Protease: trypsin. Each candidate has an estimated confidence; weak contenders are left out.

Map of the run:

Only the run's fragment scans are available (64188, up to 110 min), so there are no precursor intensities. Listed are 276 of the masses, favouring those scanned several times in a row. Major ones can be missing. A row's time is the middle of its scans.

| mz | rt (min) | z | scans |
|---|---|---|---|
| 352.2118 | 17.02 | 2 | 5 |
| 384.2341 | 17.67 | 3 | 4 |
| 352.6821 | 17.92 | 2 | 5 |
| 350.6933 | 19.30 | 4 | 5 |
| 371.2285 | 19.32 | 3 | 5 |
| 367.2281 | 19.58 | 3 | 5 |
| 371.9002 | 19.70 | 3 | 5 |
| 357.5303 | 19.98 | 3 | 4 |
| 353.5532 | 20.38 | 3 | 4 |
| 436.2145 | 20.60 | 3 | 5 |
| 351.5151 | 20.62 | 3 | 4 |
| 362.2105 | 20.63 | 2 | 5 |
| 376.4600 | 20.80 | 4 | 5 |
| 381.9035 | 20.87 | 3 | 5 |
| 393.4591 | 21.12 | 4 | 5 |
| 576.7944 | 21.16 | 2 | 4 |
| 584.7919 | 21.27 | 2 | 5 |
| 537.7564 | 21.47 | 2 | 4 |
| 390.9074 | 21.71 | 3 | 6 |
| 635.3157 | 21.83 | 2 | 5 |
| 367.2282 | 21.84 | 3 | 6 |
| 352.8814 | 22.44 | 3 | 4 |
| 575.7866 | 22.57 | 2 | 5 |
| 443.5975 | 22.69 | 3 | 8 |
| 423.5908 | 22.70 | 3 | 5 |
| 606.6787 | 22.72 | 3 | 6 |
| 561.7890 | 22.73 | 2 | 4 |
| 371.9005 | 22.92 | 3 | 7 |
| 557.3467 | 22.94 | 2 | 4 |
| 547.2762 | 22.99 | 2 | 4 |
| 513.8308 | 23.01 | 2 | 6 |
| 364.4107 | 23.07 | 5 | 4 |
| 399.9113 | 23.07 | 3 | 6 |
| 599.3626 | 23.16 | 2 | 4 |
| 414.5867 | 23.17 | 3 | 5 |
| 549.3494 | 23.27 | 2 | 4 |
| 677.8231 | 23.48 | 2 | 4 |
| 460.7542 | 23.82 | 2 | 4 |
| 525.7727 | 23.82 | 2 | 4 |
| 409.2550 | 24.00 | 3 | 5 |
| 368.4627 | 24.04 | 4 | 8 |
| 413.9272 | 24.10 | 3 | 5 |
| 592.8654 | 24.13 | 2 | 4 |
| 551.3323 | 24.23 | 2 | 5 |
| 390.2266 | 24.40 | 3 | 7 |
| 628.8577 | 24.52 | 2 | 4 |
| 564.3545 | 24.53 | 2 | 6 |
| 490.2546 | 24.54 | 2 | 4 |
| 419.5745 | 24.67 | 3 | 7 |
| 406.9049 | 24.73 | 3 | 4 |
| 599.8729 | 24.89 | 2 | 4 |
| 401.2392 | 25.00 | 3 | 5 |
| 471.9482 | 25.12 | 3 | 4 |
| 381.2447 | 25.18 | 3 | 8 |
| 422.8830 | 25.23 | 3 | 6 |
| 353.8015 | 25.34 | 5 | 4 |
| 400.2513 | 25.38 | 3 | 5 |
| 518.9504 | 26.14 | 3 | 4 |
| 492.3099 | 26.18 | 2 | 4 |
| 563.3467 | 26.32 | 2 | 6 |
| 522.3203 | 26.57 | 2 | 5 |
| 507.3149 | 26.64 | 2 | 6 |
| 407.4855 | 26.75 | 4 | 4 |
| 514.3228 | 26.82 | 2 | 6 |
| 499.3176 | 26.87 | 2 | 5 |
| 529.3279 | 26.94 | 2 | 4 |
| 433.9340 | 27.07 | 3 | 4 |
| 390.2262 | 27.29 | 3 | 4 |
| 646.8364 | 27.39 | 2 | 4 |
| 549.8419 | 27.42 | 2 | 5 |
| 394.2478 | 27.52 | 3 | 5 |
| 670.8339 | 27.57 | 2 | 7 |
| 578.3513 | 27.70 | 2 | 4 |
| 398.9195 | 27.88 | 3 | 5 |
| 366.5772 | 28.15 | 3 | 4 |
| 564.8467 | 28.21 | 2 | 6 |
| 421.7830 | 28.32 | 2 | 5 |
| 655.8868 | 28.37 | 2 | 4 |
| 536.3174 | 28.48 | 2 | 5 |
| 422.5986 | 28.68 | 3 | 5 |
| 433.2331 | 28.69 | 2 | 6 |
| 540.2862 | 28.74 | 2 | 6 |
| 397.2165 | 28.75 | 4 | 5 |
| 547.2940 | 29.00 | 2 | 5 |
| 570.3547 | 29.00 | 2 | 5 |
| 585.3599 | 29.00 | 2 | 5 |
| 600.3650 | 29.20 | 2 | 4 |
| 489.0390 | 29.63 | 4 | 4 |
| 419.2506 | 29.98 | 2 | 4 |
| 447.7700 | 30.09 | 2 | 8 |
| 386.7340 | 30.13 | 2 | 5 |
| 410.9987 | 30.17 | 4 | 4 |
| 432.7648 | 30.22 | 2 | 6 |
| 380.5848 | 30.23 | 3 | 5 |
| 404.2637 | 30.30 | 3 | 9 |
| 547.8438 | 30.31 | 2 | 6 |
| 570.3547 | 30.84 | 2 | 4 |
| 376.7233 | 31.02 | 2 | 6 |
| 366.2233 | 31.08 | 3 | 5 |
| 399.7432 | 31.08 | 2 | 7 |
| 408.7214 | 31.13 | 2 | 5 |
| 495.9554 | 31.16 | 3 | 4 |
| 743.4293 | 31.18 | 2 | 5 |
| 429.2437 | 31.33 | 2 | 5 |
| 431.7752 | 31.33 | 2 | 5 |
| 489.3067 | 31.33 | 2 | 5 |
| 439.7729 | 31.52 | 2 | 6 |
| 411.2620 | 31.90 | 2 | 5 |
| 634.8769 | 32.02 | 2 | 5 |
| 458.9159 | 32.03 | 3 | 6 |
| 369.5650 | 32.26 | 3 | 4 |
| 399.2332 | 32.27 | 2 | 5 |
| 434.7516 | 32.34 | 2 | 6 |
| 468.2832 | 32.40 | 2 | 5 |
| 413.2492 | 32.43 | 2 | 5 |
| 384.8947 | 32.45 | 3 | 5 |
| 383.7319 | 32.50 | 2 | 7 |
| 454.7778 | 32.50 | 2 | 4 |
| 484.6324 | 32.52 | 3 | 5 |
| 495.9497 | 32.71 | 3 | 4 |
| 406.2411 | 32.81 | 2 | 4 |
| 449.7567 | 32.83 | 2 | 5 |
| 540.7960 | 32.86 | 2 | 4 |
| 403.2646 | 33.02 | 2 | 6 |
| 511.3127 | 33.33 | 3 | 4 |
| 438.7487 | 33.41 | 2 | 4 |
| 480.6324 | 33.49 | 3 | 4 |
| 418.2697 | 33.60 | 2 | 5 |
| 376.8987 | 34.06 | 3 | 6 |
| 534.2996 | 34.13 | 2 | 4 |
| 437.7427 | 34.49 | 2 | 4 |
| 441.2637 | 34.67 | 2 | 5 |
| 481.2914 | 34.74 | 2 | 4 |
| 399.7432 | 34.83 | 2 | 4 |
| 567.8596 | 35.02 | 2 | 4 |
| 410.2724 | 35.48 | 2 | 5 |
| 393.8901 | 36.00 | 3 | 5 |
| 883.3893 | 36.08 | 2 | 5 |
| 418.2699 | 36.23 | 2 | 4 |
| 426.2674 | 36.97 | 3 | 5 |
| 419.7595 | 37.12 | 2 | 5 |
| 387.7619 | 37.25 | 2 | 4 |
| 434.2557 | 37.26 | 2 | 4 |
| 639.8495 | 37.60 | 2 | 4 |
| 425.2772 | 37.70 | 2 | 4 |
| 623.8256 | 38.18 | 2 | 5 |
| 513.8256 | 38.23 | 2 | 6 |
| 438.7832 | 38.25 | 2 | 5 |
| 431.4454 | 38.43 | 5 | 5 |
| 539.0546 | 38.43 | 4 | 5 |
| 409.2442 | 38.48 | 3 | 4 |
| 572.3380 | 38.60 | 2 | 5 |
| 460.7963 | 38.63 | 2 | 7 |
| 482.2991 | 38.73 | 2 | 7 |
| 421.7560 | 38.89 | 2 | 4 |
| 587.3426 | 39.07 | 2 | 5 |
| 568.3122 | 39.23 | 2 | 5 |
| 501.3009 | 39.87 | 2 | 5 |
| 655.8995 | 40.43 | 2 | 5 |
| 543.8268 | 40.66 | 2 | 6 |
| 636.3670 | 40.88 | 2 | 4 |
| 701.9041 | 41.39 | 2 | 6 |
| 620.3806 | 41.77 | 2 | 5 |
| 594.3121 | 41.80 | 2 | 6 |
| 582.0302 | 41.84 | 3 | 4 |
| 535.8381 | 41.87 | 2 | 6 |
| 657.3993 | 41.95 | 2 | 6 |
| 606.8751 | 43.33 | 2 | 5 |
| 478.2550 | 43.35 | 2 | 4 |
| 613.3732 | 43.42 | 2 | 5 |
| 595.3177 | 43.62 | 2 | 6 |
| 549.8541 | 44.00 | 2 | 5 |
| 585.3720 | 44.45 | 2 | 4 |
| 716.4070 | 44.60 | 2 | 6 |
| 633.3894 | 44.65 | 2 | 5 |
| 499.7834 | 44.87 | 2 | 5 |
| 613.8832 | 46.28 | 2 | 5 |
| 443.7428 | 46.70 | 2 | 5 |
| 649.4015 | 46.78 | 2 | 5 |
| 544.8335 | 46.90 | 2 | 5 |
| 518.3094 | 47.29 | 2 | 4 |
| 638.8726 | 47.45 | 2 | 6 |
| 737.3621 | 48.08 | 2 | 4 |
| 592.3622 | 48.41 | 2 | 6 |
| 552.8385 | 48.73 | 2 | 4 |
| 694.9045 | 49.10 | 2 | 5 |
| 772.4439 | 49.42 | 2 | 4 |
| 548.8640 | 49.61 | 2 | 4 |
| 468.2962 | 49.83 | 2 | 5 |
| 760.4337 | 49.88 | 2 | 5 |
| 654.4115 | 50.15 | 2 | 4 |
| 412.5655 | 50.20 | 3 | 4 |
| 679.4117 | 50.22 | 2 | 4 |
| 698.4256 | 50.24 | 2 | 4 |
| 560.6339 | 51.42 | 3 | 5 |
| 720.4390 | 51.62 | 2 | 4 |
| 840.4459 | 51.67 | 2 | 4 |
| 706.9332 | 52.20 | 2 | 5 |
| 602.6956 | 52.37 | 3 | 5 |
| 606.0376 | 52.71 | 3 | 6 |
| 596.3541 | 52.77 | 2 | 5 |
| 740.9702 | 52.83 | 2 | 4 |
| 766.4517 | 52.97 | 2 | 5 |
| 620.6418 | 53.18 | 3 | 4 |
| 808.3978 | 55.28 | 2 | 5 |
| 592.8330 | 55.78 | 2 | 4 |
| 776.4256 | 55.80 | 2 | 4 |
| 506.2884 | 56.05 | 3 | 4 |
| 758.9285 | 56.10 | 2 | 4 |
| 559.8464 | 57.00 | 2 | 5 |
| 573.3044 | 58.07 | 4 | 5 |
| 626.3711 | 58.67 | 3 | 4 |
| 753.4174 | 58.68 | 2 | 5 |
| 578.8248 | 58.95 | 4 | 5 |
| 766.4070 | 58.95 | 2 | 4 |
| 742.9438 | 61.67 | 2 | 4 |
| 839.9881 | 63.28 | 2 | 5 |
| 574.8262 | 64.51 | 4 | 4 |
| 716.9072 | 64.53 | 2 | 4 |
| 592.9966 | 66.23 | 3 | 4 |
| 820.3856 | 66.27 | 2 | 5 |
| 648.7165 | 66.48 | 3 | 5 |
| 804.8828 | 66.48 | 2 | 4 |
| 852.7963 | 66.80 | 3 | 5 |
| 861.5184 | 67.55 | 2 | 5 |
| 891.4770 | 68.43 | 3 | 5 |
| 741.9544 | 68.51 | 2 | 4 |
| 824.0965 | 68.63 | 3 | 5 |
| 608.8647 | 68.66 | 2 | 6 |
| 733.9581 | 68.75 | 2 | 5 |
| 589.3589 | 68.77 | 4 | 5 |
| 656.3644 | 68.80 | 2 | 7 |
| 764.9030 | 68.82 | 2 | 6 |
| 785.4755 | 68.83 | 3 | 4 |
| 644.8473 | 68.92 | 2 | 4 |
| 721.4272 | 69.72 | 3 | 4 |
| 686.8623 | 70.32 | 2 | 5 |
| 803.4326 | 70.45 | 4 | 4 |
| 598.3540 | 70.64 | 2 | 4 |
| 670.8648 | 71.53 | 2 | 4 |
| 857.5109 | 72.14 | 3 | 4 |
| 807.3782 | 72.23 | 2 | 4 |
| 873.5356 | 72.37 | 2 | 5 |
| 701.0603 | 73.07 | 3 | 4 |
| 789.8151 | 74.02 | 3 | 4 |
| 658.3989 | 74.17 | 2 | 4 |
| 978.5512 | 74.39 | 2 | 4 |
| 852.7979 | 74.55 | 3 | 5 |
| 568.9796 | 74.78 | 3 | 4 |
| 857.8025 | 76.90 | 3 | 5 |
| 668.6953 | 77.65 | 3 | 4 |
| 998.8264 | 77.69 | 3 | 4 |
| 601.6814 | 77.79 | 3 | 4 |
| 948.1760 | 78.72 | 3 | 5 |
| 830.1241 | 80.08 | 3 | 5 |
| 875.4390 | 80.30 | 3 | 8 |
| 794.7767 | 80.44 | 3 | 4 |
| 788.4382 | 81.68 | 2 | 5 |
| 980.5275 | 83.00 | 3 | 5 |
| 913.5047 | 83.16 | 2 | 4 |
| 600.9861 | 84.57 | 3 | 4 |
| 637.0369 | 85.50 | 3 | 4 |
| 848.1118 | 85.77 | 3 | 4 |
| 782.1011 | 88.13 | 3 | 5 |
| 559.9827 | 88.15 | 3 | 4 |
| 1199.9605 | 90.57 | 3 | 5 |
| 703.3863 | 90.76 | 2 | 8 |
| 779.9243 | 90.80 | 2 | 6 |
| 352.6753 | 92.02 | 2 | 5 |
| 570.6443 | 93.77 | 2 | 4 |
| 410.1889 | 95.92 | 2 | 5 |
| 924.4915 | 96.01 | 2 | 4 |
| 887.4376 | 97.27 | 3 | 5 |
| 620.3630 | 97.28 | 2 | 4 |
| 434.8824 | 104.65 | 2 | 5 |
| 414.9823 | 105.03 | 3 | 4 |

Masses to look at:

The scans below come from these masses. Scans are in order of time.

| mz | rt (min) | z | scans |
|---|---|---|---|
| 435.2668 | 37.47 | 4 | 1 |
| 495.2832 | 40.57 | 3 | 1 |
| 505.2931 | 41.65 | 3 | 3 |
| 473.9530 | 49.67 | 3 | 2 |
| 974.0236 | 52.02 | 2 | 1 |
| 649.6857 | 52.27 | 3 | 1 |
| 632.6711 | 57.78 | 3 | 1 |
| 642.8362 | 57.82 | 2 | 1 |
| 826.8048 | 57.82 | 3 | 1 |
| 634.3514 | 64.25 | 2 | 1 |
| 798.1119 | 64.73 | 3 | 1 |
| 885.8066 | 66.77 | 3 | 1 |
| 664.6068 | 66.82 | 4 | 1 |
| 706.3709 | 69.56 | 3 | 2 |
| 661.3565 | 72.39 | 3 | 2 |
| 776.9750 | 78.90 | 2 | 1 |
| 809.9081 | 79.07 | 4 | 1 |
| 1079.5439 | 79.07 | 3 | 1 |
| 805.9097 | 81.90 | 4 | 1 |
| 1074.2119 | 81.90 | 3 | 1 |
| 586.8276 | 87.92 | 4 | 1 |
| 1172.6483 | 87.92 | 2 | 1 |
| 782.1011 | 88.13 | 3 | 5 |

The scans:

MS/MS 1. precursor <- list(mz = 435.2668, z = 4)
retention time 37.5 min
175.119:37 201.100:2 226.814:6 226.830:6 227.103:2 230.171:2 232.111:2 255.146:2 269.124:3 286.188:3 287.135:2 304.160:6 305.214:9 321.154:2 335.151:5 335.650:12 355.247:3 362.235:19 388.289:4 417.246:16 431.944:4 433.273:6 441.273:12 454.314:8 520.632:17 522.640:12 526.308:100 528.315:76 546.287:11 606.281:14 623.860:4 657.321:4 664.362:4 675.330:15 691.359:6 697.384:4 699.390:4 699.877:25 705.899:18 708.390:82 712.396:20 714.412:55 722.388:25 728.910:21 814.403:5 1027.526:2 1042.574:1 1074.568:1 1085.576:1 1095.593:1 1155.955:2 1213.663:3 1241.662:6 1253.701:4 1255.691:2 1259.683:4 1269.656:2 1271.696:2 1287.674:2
Candidates:
1) (+304.21)-GIK(+304.21)REEIER (0.99)
Interpreted peaks:
| m/z | ion |
|---|---|
| 175.12 | y1 |
| 304.16 | y2 |
| 417.25 | y3 |
| 546.29 | y4 |
| 675.33 | y5 |
| 362.24 | b1 |
| 454.31 | b3^2 |
| 355.25 | b4^3 |
| 441.27 | b6^3 |
| 287.14 | y2-NH3 |
| 657.32 | y5-H2O |
| 814.40 | y6-NH3 |
| 623.86 | y7-NH3^2 |
| 305.21 | cleaved tag |

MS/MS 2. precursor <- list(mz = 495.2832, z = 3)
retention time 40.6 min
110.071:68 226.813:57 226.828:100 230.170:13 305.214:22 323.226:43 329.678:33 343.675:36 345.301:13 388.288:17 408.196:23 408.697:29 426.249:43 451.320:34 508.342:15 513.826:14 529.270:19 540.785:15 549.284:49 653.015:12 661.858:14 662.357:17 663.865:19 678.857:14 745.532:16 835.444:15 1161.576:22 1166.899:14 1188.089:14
Candidates: unknown

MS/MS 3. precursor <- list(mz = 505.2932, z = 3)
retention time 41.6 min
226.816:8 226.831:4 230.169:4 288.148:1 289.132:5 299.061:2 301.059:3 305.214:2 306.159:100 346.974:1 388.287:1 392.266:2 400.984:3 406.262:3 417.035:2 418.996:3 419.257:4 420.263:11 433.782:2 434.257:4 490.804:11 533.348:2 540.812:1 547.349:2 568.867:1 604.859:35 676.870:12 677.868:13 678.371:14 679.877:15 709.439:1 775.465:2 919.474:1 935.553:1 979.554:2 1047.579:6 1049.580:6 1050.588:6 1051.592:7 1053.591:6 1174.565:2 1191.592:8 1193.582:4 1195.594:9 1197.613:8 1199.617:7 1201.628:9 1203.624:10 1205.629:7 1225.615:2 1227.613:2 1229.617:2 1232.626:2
Candidates:
1) (+304.21)-EK(+304.21)NIDMR (0.90)
Interpreted peaks:
| m/z | ion |
|---|---|
| 306.16 | y2 |
| 540.81 | y6^2 |
| 434.26 | b1 |
| 433.78 | b2^2 |
| 490.80 | b3^2 |
| 547.35 | b4^2 |
| 604.86 | b5^2 |
| 288.15 | y2-H2O |
| 289.13 | y2-NH3 |
| 406.26 | a1 |
| 775.47 | internal-K(+304.21)NID |
| 305.21 | cleaved tag |

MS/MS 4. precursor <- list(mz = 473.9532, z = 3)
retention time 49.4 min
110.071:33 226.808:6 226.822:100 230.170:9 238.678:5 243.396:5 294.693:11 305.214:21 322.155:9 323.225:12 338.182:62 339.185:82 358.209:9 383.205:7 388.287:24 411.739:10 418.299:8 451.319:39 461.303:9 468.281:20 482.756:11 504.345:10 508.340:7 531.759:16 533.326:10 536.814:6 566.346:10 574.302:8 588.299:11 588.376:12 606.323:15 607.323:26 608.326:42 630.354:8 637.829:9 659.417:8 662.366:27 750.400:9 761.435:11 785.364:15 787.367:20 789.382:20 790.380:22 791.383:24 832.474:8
Candidates:
1) (+304.21)-LN(+0.98)EVAHK(+304.21) (0.99)
Interpreted peaks:
| m/z | ion |
|---|---|
| 451.32 | y1 |
| 588.38 | y2 |
| 294.69 | y2^2 |
| 659.42 | y3 |
| 418.30 | b1 |
| 533.33 | b2 |
| 662.37 | b3 |
| 761.44 | b4 |
| 832.47 | b5 |
| 468.28 | parent-NH3^3 |
| 110.07 | immonium H |
| 305.21 | cleaved tag |

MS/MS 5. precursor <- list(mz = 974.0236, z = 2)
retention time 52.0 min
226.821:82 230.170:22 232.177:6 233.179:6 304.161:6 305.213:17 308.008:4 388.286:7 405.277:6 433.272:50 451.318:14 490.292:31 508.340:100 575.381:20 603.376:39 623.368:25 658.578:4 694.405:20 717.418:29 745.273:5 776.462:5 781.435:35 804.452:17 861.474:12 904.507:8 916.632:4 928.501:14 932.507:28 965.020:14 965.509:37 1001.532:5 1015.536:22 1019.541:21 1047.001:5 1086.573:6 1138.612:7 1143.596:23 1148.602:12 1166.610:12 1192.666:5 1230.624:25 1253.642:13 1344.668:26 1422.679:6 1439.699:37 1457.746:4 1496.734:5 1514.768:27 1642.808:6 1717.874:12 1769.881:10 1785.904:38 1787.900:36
Candidates:
1) (+304.21)-QGINSGASFSADGK(+304.21) (0.99)
Interpreted peaks:
| m/z | ion |
|---|---|
| 451.32 | y1 |
| 508.34 | y2 |
| 623.37 | y3 |
| 694.41 | y4 |
| 781.44 | y5 |
| 928.50 | y6 |
| 1015.54 | y7 |
| 1086.57 | y8 |
| 1143.60 | y9 |
| 1230.62 | y10 |
| 1344.67 | y11 |
| 1457.75 | y12 |
| 1514.77 | y13 |
| 433.27 | b1 |
| 490.29 | b2 |
| 603.38 | b3 |
| 717.42 | b4 |
| 804.45 | b5 |
| 861.47 | b6 |
| 932.51 | b7 |
| 1019.54 | b8 |
| 1166.61 | b9 |
| 1253.64 | b10 |
| 1439.70 | b12 |
| 1496.73 | b13 |
| 1001.53 | b8-H2O |
| 1148.60 | b9-H2O |
| 1422.68 | b12-NH3 |
| 405.28 | a1 |
| 575.38 | a3 |
| 1138.61 | a9 |
| 965.02 | parent-H2O^2 |
| 965.51 | parent-NH3^2 |
| 305.21 | cleaved tag |

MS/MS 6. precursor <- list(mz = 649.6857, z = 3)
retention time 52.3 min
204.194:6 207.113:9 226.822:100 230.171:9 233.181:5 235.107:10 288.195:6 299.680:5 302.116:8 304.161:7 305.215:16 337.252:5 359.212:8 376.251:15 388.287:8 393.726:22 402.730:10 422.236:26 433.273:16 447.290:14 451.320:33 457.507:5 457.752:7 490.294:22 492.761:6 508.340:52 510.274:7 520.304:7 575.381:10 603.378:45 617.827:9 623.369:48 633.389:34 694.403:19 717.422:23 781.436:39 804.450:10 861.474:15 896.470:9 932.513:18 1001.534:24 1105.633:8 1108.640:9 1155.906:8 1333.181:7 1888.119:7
Same neutral mass as scan 5, at another charge and at about the same time. Shared peaks include that scan's b5, b6, b7, y1, y2, y3, y4 and y5.
Candidates:
1) (+304.21)-QGINSGASFSADGK(+304.21) (0.99)
Interpreted peaks:
| m/z | ion |
|---|---|
| 451.32 | y1 |
| 508.34 | y2 |
| 623.37 | y3 |
| 694.40 | y4 |
| 781.44 | y5 |
| 433.27 | b1 |
| 490.29 | b2 |
| 603.38 | b3 |
| 717.42 | b4 |
| 804.45 | b5 |
| 861.47 | b6 |
| 932.51 | b7 |
| 1001.53 | b8-H2O |
| 575.38 | a3 |
| 207.11 | internal-SF-CO |
| 235.11 | internal-SF |
| 305.22 | cleaved tag |

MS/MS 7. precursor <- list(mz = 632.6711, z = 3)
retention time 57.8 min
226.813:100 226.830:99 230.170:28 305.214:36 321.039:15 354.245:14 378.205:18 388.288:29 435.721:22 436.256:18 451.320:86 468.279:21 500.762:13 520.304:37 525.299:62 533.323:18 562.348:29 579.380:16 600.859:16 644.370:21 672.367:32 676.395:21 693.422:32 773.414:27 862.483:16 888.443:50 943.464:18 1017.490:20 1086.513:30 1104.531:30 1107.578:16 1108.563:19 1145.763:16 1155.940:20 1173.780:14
Candidates:
1) (+304.21)-YGFTDESVNQK(+304.21) (0.99)
Interpreted peaks:
| m/z | ion |
|---|---|
| 451.32 | y1 |
| 579.38 | y2 |
| 693.42 | y3 |
| 468.28 | b1 |
| 525.30 | b2 |
| 672.37 | b3 |
| 773.41 | b4 |
| 888.44 | b5 |
| 1017.49 | b6 |
| 562.35 | y2-NH3 |
| 676.40 | y3-NH3 |
| 1086.51 | b7-H2O |
| 644.37 | a3 |
| 305.21 | cleaved tag |

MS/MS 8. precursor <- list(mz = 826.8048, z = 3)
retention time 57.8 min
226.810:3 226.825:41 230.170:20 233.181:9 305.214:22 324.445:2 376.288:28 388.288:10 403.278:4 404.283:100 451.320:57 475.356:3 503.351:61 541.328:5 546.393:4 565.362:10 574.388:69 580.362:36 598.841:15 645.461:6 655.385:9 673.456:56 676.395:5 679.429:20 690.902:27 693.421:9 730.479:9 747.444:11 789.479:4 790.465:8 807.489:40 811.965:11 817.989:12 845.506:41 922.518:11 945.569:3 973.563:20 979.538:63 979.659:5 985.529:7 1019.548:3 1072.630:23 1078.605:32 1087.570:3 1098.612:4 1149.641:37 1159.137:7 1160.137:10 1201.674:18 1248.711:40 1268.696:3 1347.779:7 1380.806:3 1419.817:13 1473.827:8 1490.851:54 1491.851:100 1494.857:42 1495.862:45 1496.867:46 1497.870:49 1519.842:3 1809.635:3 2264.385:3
Candidates:
1) (+304.21)-TK(+304.21)GGEDLALEYQNK(+304.21) (0.90)
Interpreted peaks:
| m/z | ion |
|---|---|
| 451.32 | y1 |
| 565.36 | y2 |
| 693.42 | y3 |
| 985.53 | y5 |
| 1098.61 | y6 |
| 541.33 | b5^2 |
| 598.84 | b6^2 |
| 655.39 | b7^2 |
| 1380.81 | b8 |
| 690.90 | b8^2 |
| 747.44 | b9^2 |
| 811.97 | b10^2 |
| 676.40 | y3-NH3 |
| 305.21 | cleaved tag |
Looks chimeric with: (+304.21)-VVAVGDQVEK(+304.21) [z=2] - b2 503.35, b3 574.39, y2 580.36, b4 673.46, y3 679.43, b5 730.48, y4 807.49, b6 845.51, y5 922.52, b7 973.56, y6 979.54, b8 1072.63, y7 1078.61, y8 1149.64, b9 1201.67, y9 1248.71

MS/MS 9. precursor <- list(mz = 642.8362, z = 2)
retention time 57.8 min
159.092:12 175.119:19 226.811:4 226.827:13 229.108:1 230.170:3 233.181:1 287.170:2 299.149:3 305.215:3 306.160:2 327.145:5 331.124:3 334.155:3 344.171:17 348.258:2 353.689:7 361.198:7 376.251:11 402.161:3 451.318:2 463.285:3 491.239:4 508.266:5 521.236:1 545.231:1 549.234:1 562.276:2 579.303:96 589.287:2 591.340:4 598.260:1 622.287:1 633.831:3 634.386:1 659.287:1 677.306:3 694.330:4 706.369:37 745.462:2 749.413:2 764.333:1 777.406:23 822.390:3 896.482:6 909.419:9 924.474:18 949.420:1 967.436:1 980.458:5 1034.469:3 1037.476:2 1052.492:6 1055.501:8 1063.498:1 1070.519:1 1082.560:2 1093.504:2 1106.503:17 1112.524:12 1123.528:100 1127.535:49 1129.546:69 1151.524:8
Candidates:
1) (+304.21)-ASQDAFWR (0.99)
Interpreted peaks:
| m/z | ion |
|---|---|
| 175.12 | y1 |
| 361.20 | y2 |
| 508.27 | y3 |
| 579.30 | y4 |
| 694.33 | y5 |
| 822.39 | y6 |
| 909.42 | y7 |
| 376.25 | b1 |
| 463.29 | b2 |
| 591.34 | b3 |
| 706.37 | b4 |
| 777.41 | b5 |
| 924.47 | b6 |
| 344.17 | y2-NH3 |
| 491.24 | y3-NH3 |
| 562.28 | y4-NH3 |
| 677.31 | y5-NH3 |
| 348.26 | a1 |
| 749.41 | a5 |
| 896.48 | a6 |
| 633.83 | parent-H2O^2 |
| 306.16 | internal-FW-CO |
| 331.12 | internal-SQD |
| 334.16 | internal-FW |
| 402.16 | internal-SQDA |
| 159.09 | immonium W |
| 305.22 | cleaved tag |

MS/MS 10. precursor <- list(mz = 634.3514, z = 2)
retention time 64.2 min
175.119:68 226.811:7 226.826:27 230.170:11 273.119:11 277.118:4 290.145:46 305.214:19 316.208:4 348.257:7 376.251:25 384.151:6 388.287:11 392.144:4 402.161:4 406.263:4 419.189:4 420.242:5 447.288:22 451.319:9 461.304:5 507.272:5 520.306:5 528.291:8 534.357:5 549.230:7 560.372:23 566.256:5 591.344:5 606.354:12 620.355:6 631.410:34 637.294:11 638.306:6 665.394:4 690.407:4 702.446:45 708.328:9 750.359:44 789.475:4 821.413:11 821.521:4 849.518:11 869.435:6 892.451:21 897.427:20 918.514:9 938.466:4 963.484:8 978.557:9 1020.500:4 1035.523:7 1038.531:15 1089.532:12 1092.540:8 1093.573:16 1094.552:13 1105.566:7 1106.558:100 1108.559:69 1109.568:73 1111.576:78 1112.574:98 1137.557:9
Candidates:
1) (+304.21)-AALAAFEDR (0.99)
Interpreted peaks:
| m/z | ion |
|---|---|
| 175.12 | y1 |
| 290.15 | y2 |
| 419.19 | y3 |
| 566.26 | y4 |
| 637.29 | y5 |
| 708.33 | y6 |
| 821.41 | y7 |
| 892.45 | y8 |
| 376.25 | b1 |
| 447.29 | b2 |
| 560.37 | b3 |
| 631.41 | b4 |
| 702.45 | b5 |
| 849.52 | b6 |
| 978.56 | b7 |
| 1093.57 | b8 |
| 273.12 | y2-NH3 |
| 402.16 | y3-NH3 |
| 549.23 | y4-NH3 |
| 348.26 | a1 |
| 821.52 | a6 |
| 392.14 | internal-FED |
| 305.21 | cleaved tag |

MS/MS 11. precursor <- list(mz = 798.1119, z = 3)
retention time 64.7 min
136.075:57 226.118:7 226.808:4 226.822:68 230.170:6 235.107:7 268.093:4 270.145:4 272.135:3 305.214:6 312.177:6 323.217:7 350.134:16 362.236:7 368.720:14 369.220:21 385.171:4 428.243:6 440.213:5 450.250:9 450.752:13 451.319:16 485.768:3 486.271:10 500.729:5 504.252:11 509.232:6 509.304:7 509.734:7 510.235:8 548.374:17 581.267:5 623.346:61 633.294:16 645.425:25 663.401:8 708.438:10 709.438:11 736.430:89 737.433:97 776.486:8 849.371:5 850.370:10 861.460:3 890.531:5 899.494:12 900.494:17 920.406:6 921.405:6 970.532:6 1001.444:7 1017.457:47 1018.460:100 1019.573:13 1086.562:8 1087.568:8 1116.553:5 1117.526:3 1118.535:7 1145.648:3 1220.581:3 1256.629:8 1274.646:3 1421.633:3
Candidates:
1) (+304.21)-ASSLLNEPQVDTSTPPK(+304.21) (0.80)
Interpreted peaks:
| m/z | ion |
|---|---|
| 451.32 | y1 |
| 548.37 | y2 |
| 645.43 | y3 |
| 323.22 | y3^2 |
| 663.40 | b4 |
| 776.49 | b5 |
| 890.53 | b6 |
| 1019.57 | b7 |
| 305.21 | cleaved tag |
Looks chimeric with: (+304.21)-GFNIYADSTVPATDESQNR [z=3] - y4 504.25, b2 509.30, b3 623.35, y5 633.29, b4 736.43, y7 849.37, b5 899.49, y8 920.41, b6 970.53, y9 1017.46

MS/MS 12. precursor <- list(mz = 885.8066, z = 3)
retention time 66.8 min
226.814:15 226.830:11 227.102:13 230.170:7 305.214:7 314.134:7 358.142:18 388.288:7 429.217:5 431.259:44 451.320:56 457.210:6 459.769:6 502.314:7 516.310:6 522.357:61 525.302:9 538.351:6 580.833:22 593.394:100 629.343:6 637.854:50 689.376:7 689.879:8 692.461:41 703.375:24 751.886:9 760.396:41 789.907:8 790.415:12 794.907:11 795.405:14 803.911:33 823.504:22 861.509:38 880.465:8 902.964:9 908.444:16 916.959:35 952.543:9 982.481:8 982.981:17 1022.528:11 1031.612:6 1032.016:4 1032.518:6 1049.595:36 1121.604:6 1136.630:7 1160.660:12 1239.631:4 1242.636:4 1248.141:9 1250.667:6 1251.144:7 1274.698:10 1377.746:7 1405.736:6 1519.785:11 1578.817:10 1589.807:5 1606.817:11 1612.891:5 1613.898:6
Candidates:
1) (+304.21)-RATIDGLENMNSPEMVAAK(+304.21) (0.99)
Interpreted peaks:
| m/z | ion |
|---|---|
| 451.32 | y1 |
| 522.36 | y2 |
| 593.39 | y3 |
| 692.46 | y4 |
| 823.50 | y5 |
| 952.54 | y6 |
| 1049.60 | y7 |
| 525.30 | y7^2 |
| 1136.63 | y8 |
| 1250.67 | y9 |
| 861.51 | b5 |
| 431.26 | b5^2 |
| 459.77 | b6^2 |
| 1031.61 | b7 |
| 516.31 | b7^2 |
| 1160.66 | b8 |
| 580.83 | b8^2 |
| 1274.70 | b9 |
| 637.85 | b9^2 |
| 1405.74 | b10 |
| 703.38 | b10^2 |
| 1519.79 | b11 |
| 760.40 | b11^2 |
| 1606.82 | b12 |
| 803.91 | b12^2 |
| 916.96 | b14^2 |
| 982.48 | b15^2 |
| 1032.02 | b16^2 |
| 629.34 | b9-NH3^2 |
| 751.89 | b11-NH3^2 |
| 794.91 | b12-H2O^2 |
| 795.41 | b12-NH3^2 |
| 908.44 | b14-NH3^2 |
| 1377.75 | a10 |
| 1578.82 | a12 |
| 227.10 | internal-PE |
| 314.13 | internal-SPE |
| 358.14 | internal-PEM |
| 457.21 | internal-PEMV |
| 305.21 | cleaved tag |
| 982.98 | b15^2 M+1 |
| 1032.52 | b16^2 M+1 |

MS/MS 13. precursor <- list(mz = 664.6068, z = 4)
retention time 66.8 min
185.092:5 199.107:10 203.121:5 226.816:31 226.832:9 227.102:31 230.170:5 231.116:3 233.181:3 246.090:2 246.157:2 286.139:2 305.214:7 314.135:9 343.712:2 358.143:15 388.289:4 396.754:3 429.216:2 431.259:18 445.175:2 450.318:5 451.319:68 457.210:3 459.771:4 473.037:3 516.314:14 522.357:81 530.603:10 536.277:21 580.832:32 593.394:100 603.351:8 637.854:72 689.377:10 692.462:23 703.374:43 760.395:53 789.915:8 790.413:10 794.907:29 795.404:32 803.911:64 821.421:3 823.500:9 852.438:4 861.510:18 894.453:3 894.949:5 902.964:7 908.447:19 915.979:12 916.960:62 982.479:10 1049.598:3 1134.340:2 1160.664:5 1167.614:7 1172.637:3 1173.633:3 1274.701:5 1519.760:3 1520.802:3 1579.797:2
Same neutral mass as scan 12, in a different charge state and at about the same time. The peaks in common include that scan's b14^2, b15^2, y1, y2, y3, y4, y5 and y7.
Candidates:
1) (+304.21)-RATIDGLENMNSPEMVAAK(+304.21) (0.99)
Interpreted peaks:
| m/z | ion |
|---|---|
| 451.32 | y1 |
| 522.36 | y2 |
| 593.39 | y3 |
| 692.46 | y4 |
| 823.50 | y5 |
| 1049.60 | y7 |
| 861.51 | b5 |
| 431.26 | b5^2 |
| 459.77 | b6^2 |
| 516.31 | b7^2 |
| 1160.66 | b8 |
| 580.83 | b8^2 |
| 1274.70 | b9 |
| 637.85 | b9^2 |
| 703.37 | b10^2 |
| 760.40 | b11^2 |
| 803.91 | b12^2 |
| 852.44 | b13^2 |
| 916.96 | b14^2 |
| 982.48 | b15^2 |
| 794.91 | b12-H2O^2 |
| 795.40 | b12-NH3^2 |
| 908.45 | b14-NH3^2 |
| 185.09 | internal-SP |
| 199.11 | internal-PE-CO |
| 203.12 | internal-MV-CO |
| 227.10 | internal-PE |
| 231.12 | internal-MV |
| 246.09 | internal-NM |
| 286.14 | internal-IDG |
| 314.14 | internal-SPE |
| 358.14 | internal-PEM |
| 445.18 | internal-SPEM |
| 457.21 | internal-PEMV |
| 305.21 | cleaved tag |

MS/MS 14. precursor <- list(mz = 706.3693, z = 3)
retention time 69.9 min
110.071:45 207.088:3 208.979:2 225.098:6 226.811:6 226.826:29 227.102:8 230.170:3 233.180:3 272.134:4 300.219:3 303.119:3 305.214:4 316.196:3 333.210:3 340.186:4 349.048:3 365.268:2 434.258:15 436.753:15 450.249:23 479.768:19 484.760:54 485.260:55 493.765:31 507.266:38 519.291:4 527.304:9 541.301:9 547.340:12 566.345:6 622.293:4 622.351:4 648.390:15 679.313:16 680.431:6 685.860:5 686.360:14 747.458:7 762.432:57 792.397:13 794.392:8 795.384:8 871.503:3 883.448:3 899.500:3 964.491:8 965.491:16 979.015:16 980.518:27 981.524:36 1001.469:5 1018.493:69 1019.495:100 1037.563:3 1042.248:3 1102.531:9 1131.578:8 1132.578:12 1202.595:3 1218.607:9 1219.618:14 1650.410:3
Candidates:
1) (+304.21)-ELTNHSLPEIGDAFGGR (0.99)
Interpreted peaks:
| m/z | ion |
|---|---|
| 507.27 | y5 |
| 622.29 | y6 |
| 679.31 | y7 |
| 792.40 | y8 |
| 1018.49 | y10 |
| 1131.58 | y11 |
| 1218.61 | y12 |
| 434.26 | b1 |
| 547.34 | b2 |
| 648.39 | b3 |
| 762.43 | b4 |
| 899.50 | b5 |
| 450.25 | b5^2 |
| 493.77 | b6^2 |
| 272.13 | y3-NH3 |
| 1001.47 | y10-NH3 |
| 484.76 | b6-H2O^2 |
| 541.30 | b7-H2O^2 |
| 207.09 | internal-HS-H2O |
| 225.10 | internal-HS |
| 227.10 | internal-PE |
| 340.19 | internal-LPE |
| 110.07 | immonium H |
| 305.21 | cleaved tag |
| 485.26 | b6-H2O^2 M+1 |

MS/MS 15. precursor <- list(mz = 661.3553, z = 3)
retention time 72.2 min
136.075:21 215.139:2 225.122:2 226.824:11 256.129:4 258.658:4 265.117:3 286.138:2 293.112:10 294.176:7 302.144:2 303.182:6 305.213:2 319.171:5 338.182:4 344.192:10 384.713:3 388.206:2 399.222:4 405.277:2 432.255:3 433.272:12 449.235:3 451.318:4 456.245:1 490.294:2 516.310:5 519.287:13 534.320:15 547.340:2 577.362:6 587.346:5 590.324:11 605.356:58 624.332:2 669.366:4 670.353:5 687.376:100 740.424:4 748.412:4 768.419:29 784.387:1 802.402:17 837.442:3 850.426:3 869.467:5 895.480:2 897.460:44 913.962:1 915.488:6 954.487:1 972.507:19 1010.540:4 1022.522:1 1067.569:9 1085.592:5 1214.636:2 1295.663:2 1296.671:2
Candidates:
1) (+304.21)-QTAYELGLDPASLSGR (0.99)
Interpreted peaks:
| m/z | ion |
|---|---|
| 319.17 | y3 |
| 432.26 | y4 |
| 519.29 | y5 |
| 590.32 | y6 |
| 687.38 | y7 |
| 344.19 | y7^2 |
| 802.40 | y8 |
| 915.49 | y9 |
| 972.51 | y10 |
| 1085.59 | y11 |
| 1214.64 | y12 |
| 433.27 | b1 |
| 534.32 | b2 |
| 605.36 | b3 |
| 768.42 | b4 |
| 897.46 | b5 |
| 1010.54 | b6 |
| 1067.57 | b7 |
| 302.14 | y3-NH3 |
| 669.37 | y7-H2O |
| 670.35 | y7-NH3 |
| 784.39 | y8-H2O |
| 516.31 | b2-H2O |
| 587.35 | b3-H2O |
| 405.28 | a1 |
| 577.36 | a3 |
| 740.42 | a4 |
| 869.47 | a5 |
| 256.13 | internal-PAS |
| 265.12 | internal-YE-CO |
| 286.14 | internal-GLD |
| 293.11 | internal-YE |
| 399.22 | internal-LGLD |
| 456.25 | internal-PASLS |
| 136.08 | immonium Y |
| 305.21 | cleaved tag |
Looks chimeric with: (+304.21)-MSTPEIGQGTLIDYR [z=3] - y2 338.18, b3 624.33, y7 837.44, b5 850.43, y9 1022.52

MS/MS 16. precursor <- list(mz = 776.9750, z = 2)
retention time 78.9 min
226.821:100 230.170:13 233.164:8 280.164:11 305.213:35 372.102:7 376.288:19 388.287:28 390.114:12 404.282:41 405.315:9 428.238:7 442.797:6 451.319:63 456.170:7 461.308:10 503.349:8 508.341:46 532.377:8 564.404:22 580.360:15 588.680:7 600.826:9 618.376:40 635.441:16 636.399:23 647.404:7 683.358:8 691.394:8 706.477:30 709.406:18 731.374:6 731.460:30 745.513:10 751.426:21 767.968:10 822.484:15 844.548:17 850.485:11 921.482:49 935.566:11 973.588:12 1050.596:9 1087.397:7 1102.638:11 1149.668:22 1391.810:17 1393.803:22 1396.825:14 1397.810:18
Candidates:
1) (+304.21)-VVDLIEEK(+304.21) (0.99)
Interpreted peaks:
| m/z | ion |
|---|---|
| 451.32 | y1 |
| 580.36 | y2 |
| 709.41 | y3 |
| 822.48 | y4 |
| 935.57 | y5 |
| 1050.60 | y6 |
| 1149.67 | y7 |
| 404.28 | b1 |
| 503.35 | b2 |
| 618.38 | b3 |
| 731.46 | b4 |
| 844.55 | b5 |
| 973.59 | b6 |
| 1102.64 | b7 |
| 691.39 | y3-H2O |
| 376.29 | a1 |
| 767.97 | parent-H2O^2 |
| 305.21 | cleaved tag |

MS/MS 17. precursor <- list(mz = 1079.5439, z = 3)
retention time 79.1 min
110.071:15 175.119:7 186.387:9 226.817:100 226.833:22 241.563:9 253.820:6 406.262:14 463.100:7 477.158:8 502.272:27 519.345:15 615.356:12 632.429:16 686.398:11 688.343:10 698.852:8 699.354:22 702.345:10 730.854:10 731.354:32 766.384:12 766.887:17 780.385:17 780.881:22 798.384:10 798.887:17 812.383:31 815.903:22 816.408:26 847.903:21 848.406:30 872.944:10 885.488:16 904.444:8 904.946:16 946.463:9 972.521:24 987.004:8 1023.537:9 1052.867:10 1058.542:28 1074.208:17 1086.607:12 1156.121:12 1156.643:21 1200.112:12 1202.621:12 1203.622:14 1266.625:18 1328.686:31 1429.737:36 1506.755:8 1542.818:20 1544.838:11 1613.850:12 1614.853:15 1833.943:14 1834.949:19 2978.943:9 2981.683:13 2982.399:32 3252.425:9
Candidates:
1) (+304.21)-TLLM(+15.99)DEQDHGYALTGDALSQAAIAAANR (0.99)
Interpreted peaks:
| m/z | ion |
|---|---|
| 175.12 | y1 |
| 502.27 | y5 |
| 615.36 | y6 |
| 686.40 | y7 |
| 885.49 | y9 |
| 972.52 | y10 |
| 1156.64 | y12 |
| 1328.69 | y14 |
| 1429.74 | y15 |
| 1542.82 | y16 |
| 1613.85 | y17 |
| 1833.94 | y19 |
| 406.26 | b1 |
| 519.35 | b2 |
| 632.43 | b3 |
| 1023.54 | b6 |
| 1266.63 | b8 |
| 702.35 | b9^2 |
| 730.85 | b10^2 |
| 812.38 | b11^2 |
| 847.90 | b12^2 |
| 904.44 | b13^2 |
| 1202.62 | b8-CH4SO |
| 946.46 | b14-NH3^2 |
| 110.07 | immonium H |
| 848.41 | b12^2 M+1 |
| 904.95 | b13^2 M+1 |
| 1203.62 | b8-CH4SO M+1 |
| 1614.85 | y17 M+1 |
| 1834.95 | y19 M+1 |

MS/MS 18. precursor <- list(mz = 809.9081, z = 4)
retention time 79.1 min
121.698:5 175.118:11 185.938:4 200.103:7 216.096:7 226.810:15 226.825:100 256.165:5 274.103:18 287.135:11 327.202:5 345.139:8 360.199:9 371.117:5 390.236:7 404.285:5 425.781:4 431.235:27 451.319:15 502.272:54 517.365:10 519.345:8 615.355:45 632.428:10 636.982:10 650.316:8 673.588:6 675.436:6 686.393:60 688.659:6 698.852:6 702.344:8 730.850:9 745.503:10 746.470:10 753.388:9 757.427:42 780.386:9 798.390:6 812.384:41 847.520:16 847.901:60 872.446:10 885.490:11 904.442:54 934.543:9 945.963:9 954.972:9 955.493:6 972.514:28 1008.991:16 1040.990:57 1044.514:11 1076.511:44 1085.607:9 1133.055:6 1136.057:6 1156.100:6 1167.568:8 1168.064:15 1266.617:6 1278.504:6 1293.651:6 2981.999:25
Same neutral mass as scan 17, at another charge and at about the same time. Shared peaks include that scan's b12^2, b13^2, y1, y5, y6, y7, y9 and y10.
Candidates:
1) (+304.21)-TLLM(+15.99)DEQDHGYALTGDALSQAAIAAANR (0.99)
Interpreted peaks:
| m/z | ion |
|---|---|
| 175.12 | y1 |
| 360.20 | y3 |
| 431.24 | y4 |
| 502.27 | y5 |
| 615.36 | y6 |
| 686.39 | y7 |
| 757.43 | y8 |
| 885.49 | y9 |
| 972.51 | y10 |
| 1085.61 | y11 |
| 519.35 | b2 |
| 632.43 | b3 |
| 1266.62 | b8 |
| 702.34 | b9^2 |
| 730.85 | b10^2 |
| 812.38 | b11^2 |
| 847.90 | b12^2 |
| 904.44 | b13^2 |
| 954.97 | b14^2 |
| 1040.99 | b16^2 |
| 1076.51 | b17^2 |
| 1133.06 | b18^2 |
| 955.49 | y10-NH3 |
| 945.96 | b14-H2O^2 |
| 1167.57 | b19-H2O^2 |
| 1168.06 | b19-NH3^2 |
| 200.10 | internal-QA |
| 216.10 | internal-SQ |
| 256.17 | internal-AAI |
| 274.10 | internal-TGD |
| 287.14 | internal-SQA |
| 327.20 | internal-AAIA |
| 345.14 | internal-TGDA |

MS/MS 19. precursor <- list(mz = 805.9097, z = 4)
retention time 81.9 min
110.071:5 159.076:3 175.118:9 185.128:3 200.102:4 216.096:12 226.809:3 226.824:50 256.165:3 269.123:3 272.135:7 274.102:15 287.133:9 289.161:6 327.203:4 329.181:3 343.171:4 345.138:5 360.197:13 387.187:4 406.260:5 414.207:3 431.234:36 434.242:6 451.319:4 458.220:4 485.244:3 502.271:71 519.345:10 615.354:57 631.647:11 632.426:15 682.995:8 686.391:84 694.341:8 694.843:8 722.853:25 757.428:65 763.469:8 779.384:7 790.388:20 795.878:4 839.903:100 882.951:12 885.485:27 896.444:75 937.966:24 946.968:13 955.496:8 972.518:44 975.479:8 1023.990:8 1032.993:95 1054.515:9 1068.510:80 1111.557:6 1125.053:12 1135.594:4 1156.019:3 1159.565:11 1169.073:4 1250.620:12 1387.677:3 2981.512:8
Relative to scan 18, the neutral mass is about 15.99 Da lighter. The peaks in common include scan 18's y3, y4, y5, y6, y7, y8, y9 and y10. Moved by the same mass, divided by the ion's charge: scan 18's b8 to 1250.62, b9^2 to 694.34, b10^2 to 722.85, b12^2 to 839.90, b13^2 to 896.44.
Candidates:
1) (+304.21)-TLLMDEQDHGYALTGDALSQAAIAAANR (0.99)
Interpreted peaks:
| m/z | ion |
|---|---|
| 175.12 | y1 |
| 289.16 | y2 |
| 360.20 | y3 |
| 431.23 | y4 |
| 502.27 | y5 |
| 615.35 | y6 |
| 686.39 | y7 |
| 757.43 | y8 |
| 885.49 | y9 |
| 972.52 | y10 |
| 406.26 | b1 |
| 519.35 | b2 |
| 632.43 | b3 |
| 763.47 | b4 |
| 1135.59 | b7 |
| 1250.62 | b8 |
| 1387.68 | b9 |
| 694.34 | b9^2 |
| 722.85 | b10^2 |
| 839.90 | b12^2 |
| 896.44 | b13^2 |
| 946.97 | b14^2 |
| 975.48 | b15^2 |
| 1032.99 | b16^2 |
| 1068.51 | b17^2 |
| 1125.05 | b18^2 |
| 272.14 | y2-NH3 |
| 343.17 | y3-NH3 |
| 414.21 | y4-NH3 |
| 485.24 | y5-NH3 |
| 955.50 | y10-NH3 |
| 795.88 | b11-NH3^2 |
| 937.97 | b14-H2O^2 |
| 1023.99 | b16-H2O^2 |
| 1159.57 | b19-H2O^2 |
| 159.08 | internal-TG |
| 185.13 | internal-AL |
| 200.10 | internal-QA |
| 216.10 | internal-SQ |
| 256.17 | internal-AAI |
| 269.12 | internal-SQA-H2O |
| 274.10 | internal-TGD |
| 287.13 | internal-SQA |
| 327.20 | internal-AAIA |
| 329.18 | internal-LSQ |
| 345.14 | internal-TGDA |
| 387.19 | internal-LTGD |
| 110.07 | immonium H |
| 694.84 | b9^2 M+1 |

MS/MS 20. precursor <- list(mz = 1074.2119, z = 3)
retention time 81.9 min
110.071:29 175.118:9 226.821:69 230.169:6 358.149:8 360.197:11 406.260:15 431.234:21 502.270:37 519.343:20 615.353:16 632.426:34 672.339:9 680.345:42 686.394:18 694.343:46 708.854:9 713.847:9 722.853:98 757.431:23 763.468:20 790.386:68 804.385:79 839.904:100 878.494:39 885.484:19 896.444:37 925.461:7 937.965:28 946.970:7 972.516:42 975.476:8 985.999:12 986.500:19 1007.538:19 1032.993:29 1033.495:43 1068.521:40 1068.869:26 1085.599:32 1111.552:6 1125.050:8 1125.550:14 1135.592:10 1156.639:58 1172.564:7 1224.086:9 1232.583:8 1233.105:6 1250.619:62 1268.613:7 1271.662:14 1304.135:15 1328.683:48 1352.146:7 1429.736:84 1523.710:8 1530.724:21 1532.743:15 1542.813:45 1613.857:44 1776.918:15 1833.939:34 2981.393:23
The same neutral mass as scan 19, at another charge and at about the same time. The peaks in common include scan 19's y3, y4, y5, y6, y7, y8, y9 and y10.
Candidates:
1) (+304.21)-TLLMDEQDHGYALTGDALSQAAIAAANR (0.99)
Interpreted peaks:
| m/z | ion |
|---|---|
| 175.12 | y1 |
| 360.20 | y3 |
| 431.23 | y4 |
| 502.27 | y5 |
| 615.35 | y6 |
| 686.39 | y7 |
| 757.43 | y8 |
| 885.48 | y9 |
| 972.52 | y10 |
| 1085.60 | y11 |
| 1156.64 | y12 |
| 1271.66 | y13 |
| 1328.68 | y14 |
| 1429.74 | y15 |
| 1542.81 | y16 |
| 1613.86 | y17 |
| 1776.92 | y18 |
| 1833.94 | y19 |
| 986.00 | y20^2 |
| 406.26 | b1 |
| 519.34 | b2 |
| 632.43 | b3 |
| 763.47 | b4 |
| 878.49 | b5 |
| 1007.54 | b6 |
| 1135.59 | b7 |
| 1250.62 | b8 |
| 694.34 | b9^2 |
| 722.85 | b10^2 |
| 804.39 | b11^2 |
| 839.90 | b12^2 |
| 896.44 | b13^2 |
| 946.97 | b14^2 |
| 975.48 | b15^2 |
| 1032.99 | b16^2 |
| 1068.52 | b17^2 |
| 1125.05 | b18^2 |
| 713.85 | b10-H2O^2 |
| 937.97 | b14-H2O^2 |
| 1224.09 | b20-NH3^2 |
| 358.15 | internal-HGY |
| 110.07 | immonium H |
| 986.50 | y20^2 M+1 |
| 1033.50 | b16^2 M+1 |
| 1125.55 | b18^2 M+1 |

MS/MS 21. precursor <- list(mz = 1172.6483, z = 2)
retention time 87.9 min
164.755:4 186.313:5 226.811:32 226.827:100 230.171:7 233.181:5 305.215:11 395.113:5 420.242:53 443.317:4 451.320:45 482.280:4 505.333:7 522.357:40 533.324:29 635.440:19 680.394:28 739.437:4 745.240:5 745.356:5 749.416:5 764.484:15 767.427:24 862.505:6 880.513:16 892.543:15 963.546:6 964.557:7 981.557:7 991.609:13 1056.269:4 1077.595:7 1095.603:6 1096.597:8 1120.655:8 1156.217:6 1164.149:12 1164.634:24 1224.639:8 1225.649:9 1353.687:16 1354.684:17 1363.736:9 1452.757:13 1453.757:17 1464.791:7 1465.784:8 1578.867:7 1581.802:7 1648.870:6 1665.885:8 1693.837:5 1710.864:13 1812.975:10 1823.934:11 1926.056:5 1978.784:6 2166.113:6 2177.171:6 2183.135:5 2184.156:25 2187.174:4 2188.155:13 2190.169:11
Candidates:
1) (+304.21)-DIFSLTNEEVQELAK(+304.21) (0.99)
Interpreted peaks:
| m/z | ion |
|---|---|
| 451.32 | y1 |
| 522.36 | y2 |
| 635.44 | y3 |
| 764.48 | y4 |
| 892.54 | y5 |
| 991.61 | y6 |
| 1120.66 | y7 |
| 1363.74 | y9 |
| 1464.79 | y10 |
| 420.24 | b1 |
| 533.32 | b2 |
| 680.39 | b3 |
| 767.43 | b4 |
| 880.51 | b5 |
| 981.56 | b6 |
| 1095.60 | b7 |
| 1224.64 | b8 |
| 1353.69 | b9 |
| 1452.76 | b10 |
| 749.42 | b4-H2O |
| 862.51 | b5-H2O |
| 963.55 | b6-H2O |
| 1077.60 | b7-H2O |
| 505.33 | a2 |
| 305.22 | cleaved tag |
| 964.56 | b6-H2O M+1 |
| 1096.60 | b7 M+1 |
| 1225.65 | b8 M+1 |
| 1354.68 | b9 M+1 |
| 1453.76 | b10 M+1 |
| 1465.78 | y10 M+1 |

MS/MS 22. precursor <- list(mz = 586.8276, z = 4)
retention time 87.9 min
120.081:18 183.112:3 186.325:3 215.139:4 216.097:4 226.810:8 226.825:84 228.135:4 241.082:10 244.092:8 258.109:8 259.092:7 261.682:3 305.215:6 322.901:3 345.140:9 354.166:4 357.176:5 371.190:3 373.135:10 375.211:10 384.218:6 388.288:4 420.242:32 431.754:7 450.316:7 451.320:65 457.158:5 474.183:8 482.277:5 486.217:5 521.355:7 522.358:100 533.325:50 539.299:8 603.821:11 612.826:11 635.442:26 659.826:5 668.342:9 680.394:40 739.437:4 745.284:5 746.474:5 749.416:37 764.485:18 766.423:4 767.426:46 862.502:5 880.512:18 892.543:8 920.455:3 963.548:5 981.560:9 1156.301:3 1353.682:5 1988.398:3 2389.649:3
Same neutral mass as scan 21, in a different charge state and at about the same time. Recurring here: scan 21's b5, b6, b9, y1, y2, y3, y4 and y5.
Candidates:
1) (+304.21)-DIFSLTNEEVQELAK(+304.21) (0.99)
Interpreted peaks:
| m/z | ion |
|---|---|
| 451.32 | y1 |
| 522.36 | y2 |
| 261.68 | y2^2 |
| 635.44 | y3 |
| 764.49 | y4 |
| 892.54 | y5 |
| 420.24 | b1 |
| 533.33 | b2 |
| 680.39 | b3 |
| 767.43 | b4 |
| 880.51 | b5 |
| 981.56 | b6 |
| 1353.68 | b9 |
| 746.47 | y4-H2O |
| 749.42 | b4-H2O |
| 862.50 | b5-H2O |
| 963.55 | b6-H2O |
| 215.14 | internal-LT |
| 216.10 | internal-TN |
| 228.14 | internal-VQ |
| 241.08 | internal-EE-H2O |
| 244.09 | internal-NE |
| 258.11 | internal-QE |
| 259.09 | internal-EE |
| 345.14 | internal-TNE |
| 357.18 | internal-EVQ |
| 371.19 | internal-QEL |
| 373.14 | internal-NEE |
| 474.18 | internal-TNEE |
| 486.22 | internal-EEVQ |
| 120.08 | immonium F |
| 305.22 | cleaved tag |

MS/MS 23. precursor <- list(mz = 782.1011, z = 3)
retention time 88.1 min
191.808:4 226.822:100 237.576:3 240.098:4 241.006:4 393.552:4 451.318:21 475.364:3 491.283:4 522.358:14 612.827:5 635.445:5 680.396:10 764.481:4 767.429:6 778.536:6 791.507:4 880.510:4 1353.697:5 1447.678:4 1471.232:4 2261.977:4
Same neutral mass as scan 22, at another charge and at about the same time. Recurring here: scan 22's b3, b4, b5, b9, y1, y2, y3 and y4.
Candidates:
1) (+304.21)-DIFSLTNEEVQELAK(+304.21) (0.99)
Interpreted peaks:
| m/z | ion |
|---|---|
| 451.32 | y1 |
| 522.36 | y2 |
| 635.45 | y3 |
| 764.48 | y4 |
| 680.40 | b3 |
| 767.43 | b4 |
| 880.51 | b5 |
| 1353.70 | b9 |

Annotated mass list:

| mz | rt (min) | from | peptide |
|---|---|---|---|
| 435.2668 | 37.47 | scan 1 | (+304.21)-GIK(+304.21)REEIER |
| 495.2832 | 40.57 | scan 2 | unassigned |
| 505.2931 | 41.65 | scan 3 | (+304.21)-EK(+304.21)NIDMR |
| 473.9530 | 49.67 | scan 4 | (+304.21)-LN(+0.98)EVAHK(+304.21) |
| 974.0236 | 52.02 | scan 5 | (+304.21)-QGINSGASFSADGK(+304.21) |
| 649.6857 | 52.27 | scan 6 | (+304.21)-QGINSGASFSADGK(+304.21) |
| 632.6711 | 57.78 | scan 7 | (+304.21)-YGFTDESVNQK(+304.21) |
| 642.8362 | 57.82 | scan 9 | (+304.21)-ASQDAFWR |
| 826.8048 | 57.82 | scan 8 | (+304.21)-TK(+304.21)GGEDLALEYQNK(+304.21) |
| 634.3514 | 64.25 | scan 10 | (+304.21)-AALAAFEDR |
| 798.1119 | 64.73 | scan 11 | (+304.21)-ASSLLNEPQVDTSTPPK(+304.21) (uncertain) |
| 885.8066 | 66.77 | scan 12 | (+304.21)-RATIDGLENMNSPEMVAAK(+304.21) |
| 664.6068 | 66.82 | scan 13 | (+304.21)-RATIDGLENMNSPEMVAAK(+304.21) |
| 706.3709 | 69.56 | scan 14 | (+304.21)-ELTNHSLPEIGDAFGGR |
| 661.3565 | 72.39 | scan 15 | (+304.21)-QTAYELGLDPASLSGR |
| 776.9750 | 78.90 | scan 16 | (+304.21)-VVDLIEEK(+304.21) |
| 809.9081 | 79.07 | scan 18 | (+304.21)-TLLM(+15.99)DEQDHGYALTGDALSQAAIAAANR |
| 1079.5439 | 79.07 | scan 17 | (+304.21)-TLLM(+15.99)DEQDHGYALTGDALSQAAIAAANR |
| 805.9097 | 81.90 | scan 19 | (+304.21)-TLLMDEQDHGYALTGDALSQAAIAAANR |
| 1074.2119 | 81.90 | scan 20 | (+304.21)-TLLMDEQDHGYALTGDALSQAAIAAANR |
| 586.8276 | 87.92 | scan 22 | (+304.21)-DIFSLTNEEVQELAK(+304.21) |
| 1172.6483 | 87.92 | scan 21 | (+304.21)-DIFSLTNEEVQELAK(+304.21) |
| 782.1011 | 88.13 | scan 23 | (+304.21)-DIFSLTNEEVQELAK(+304.21) |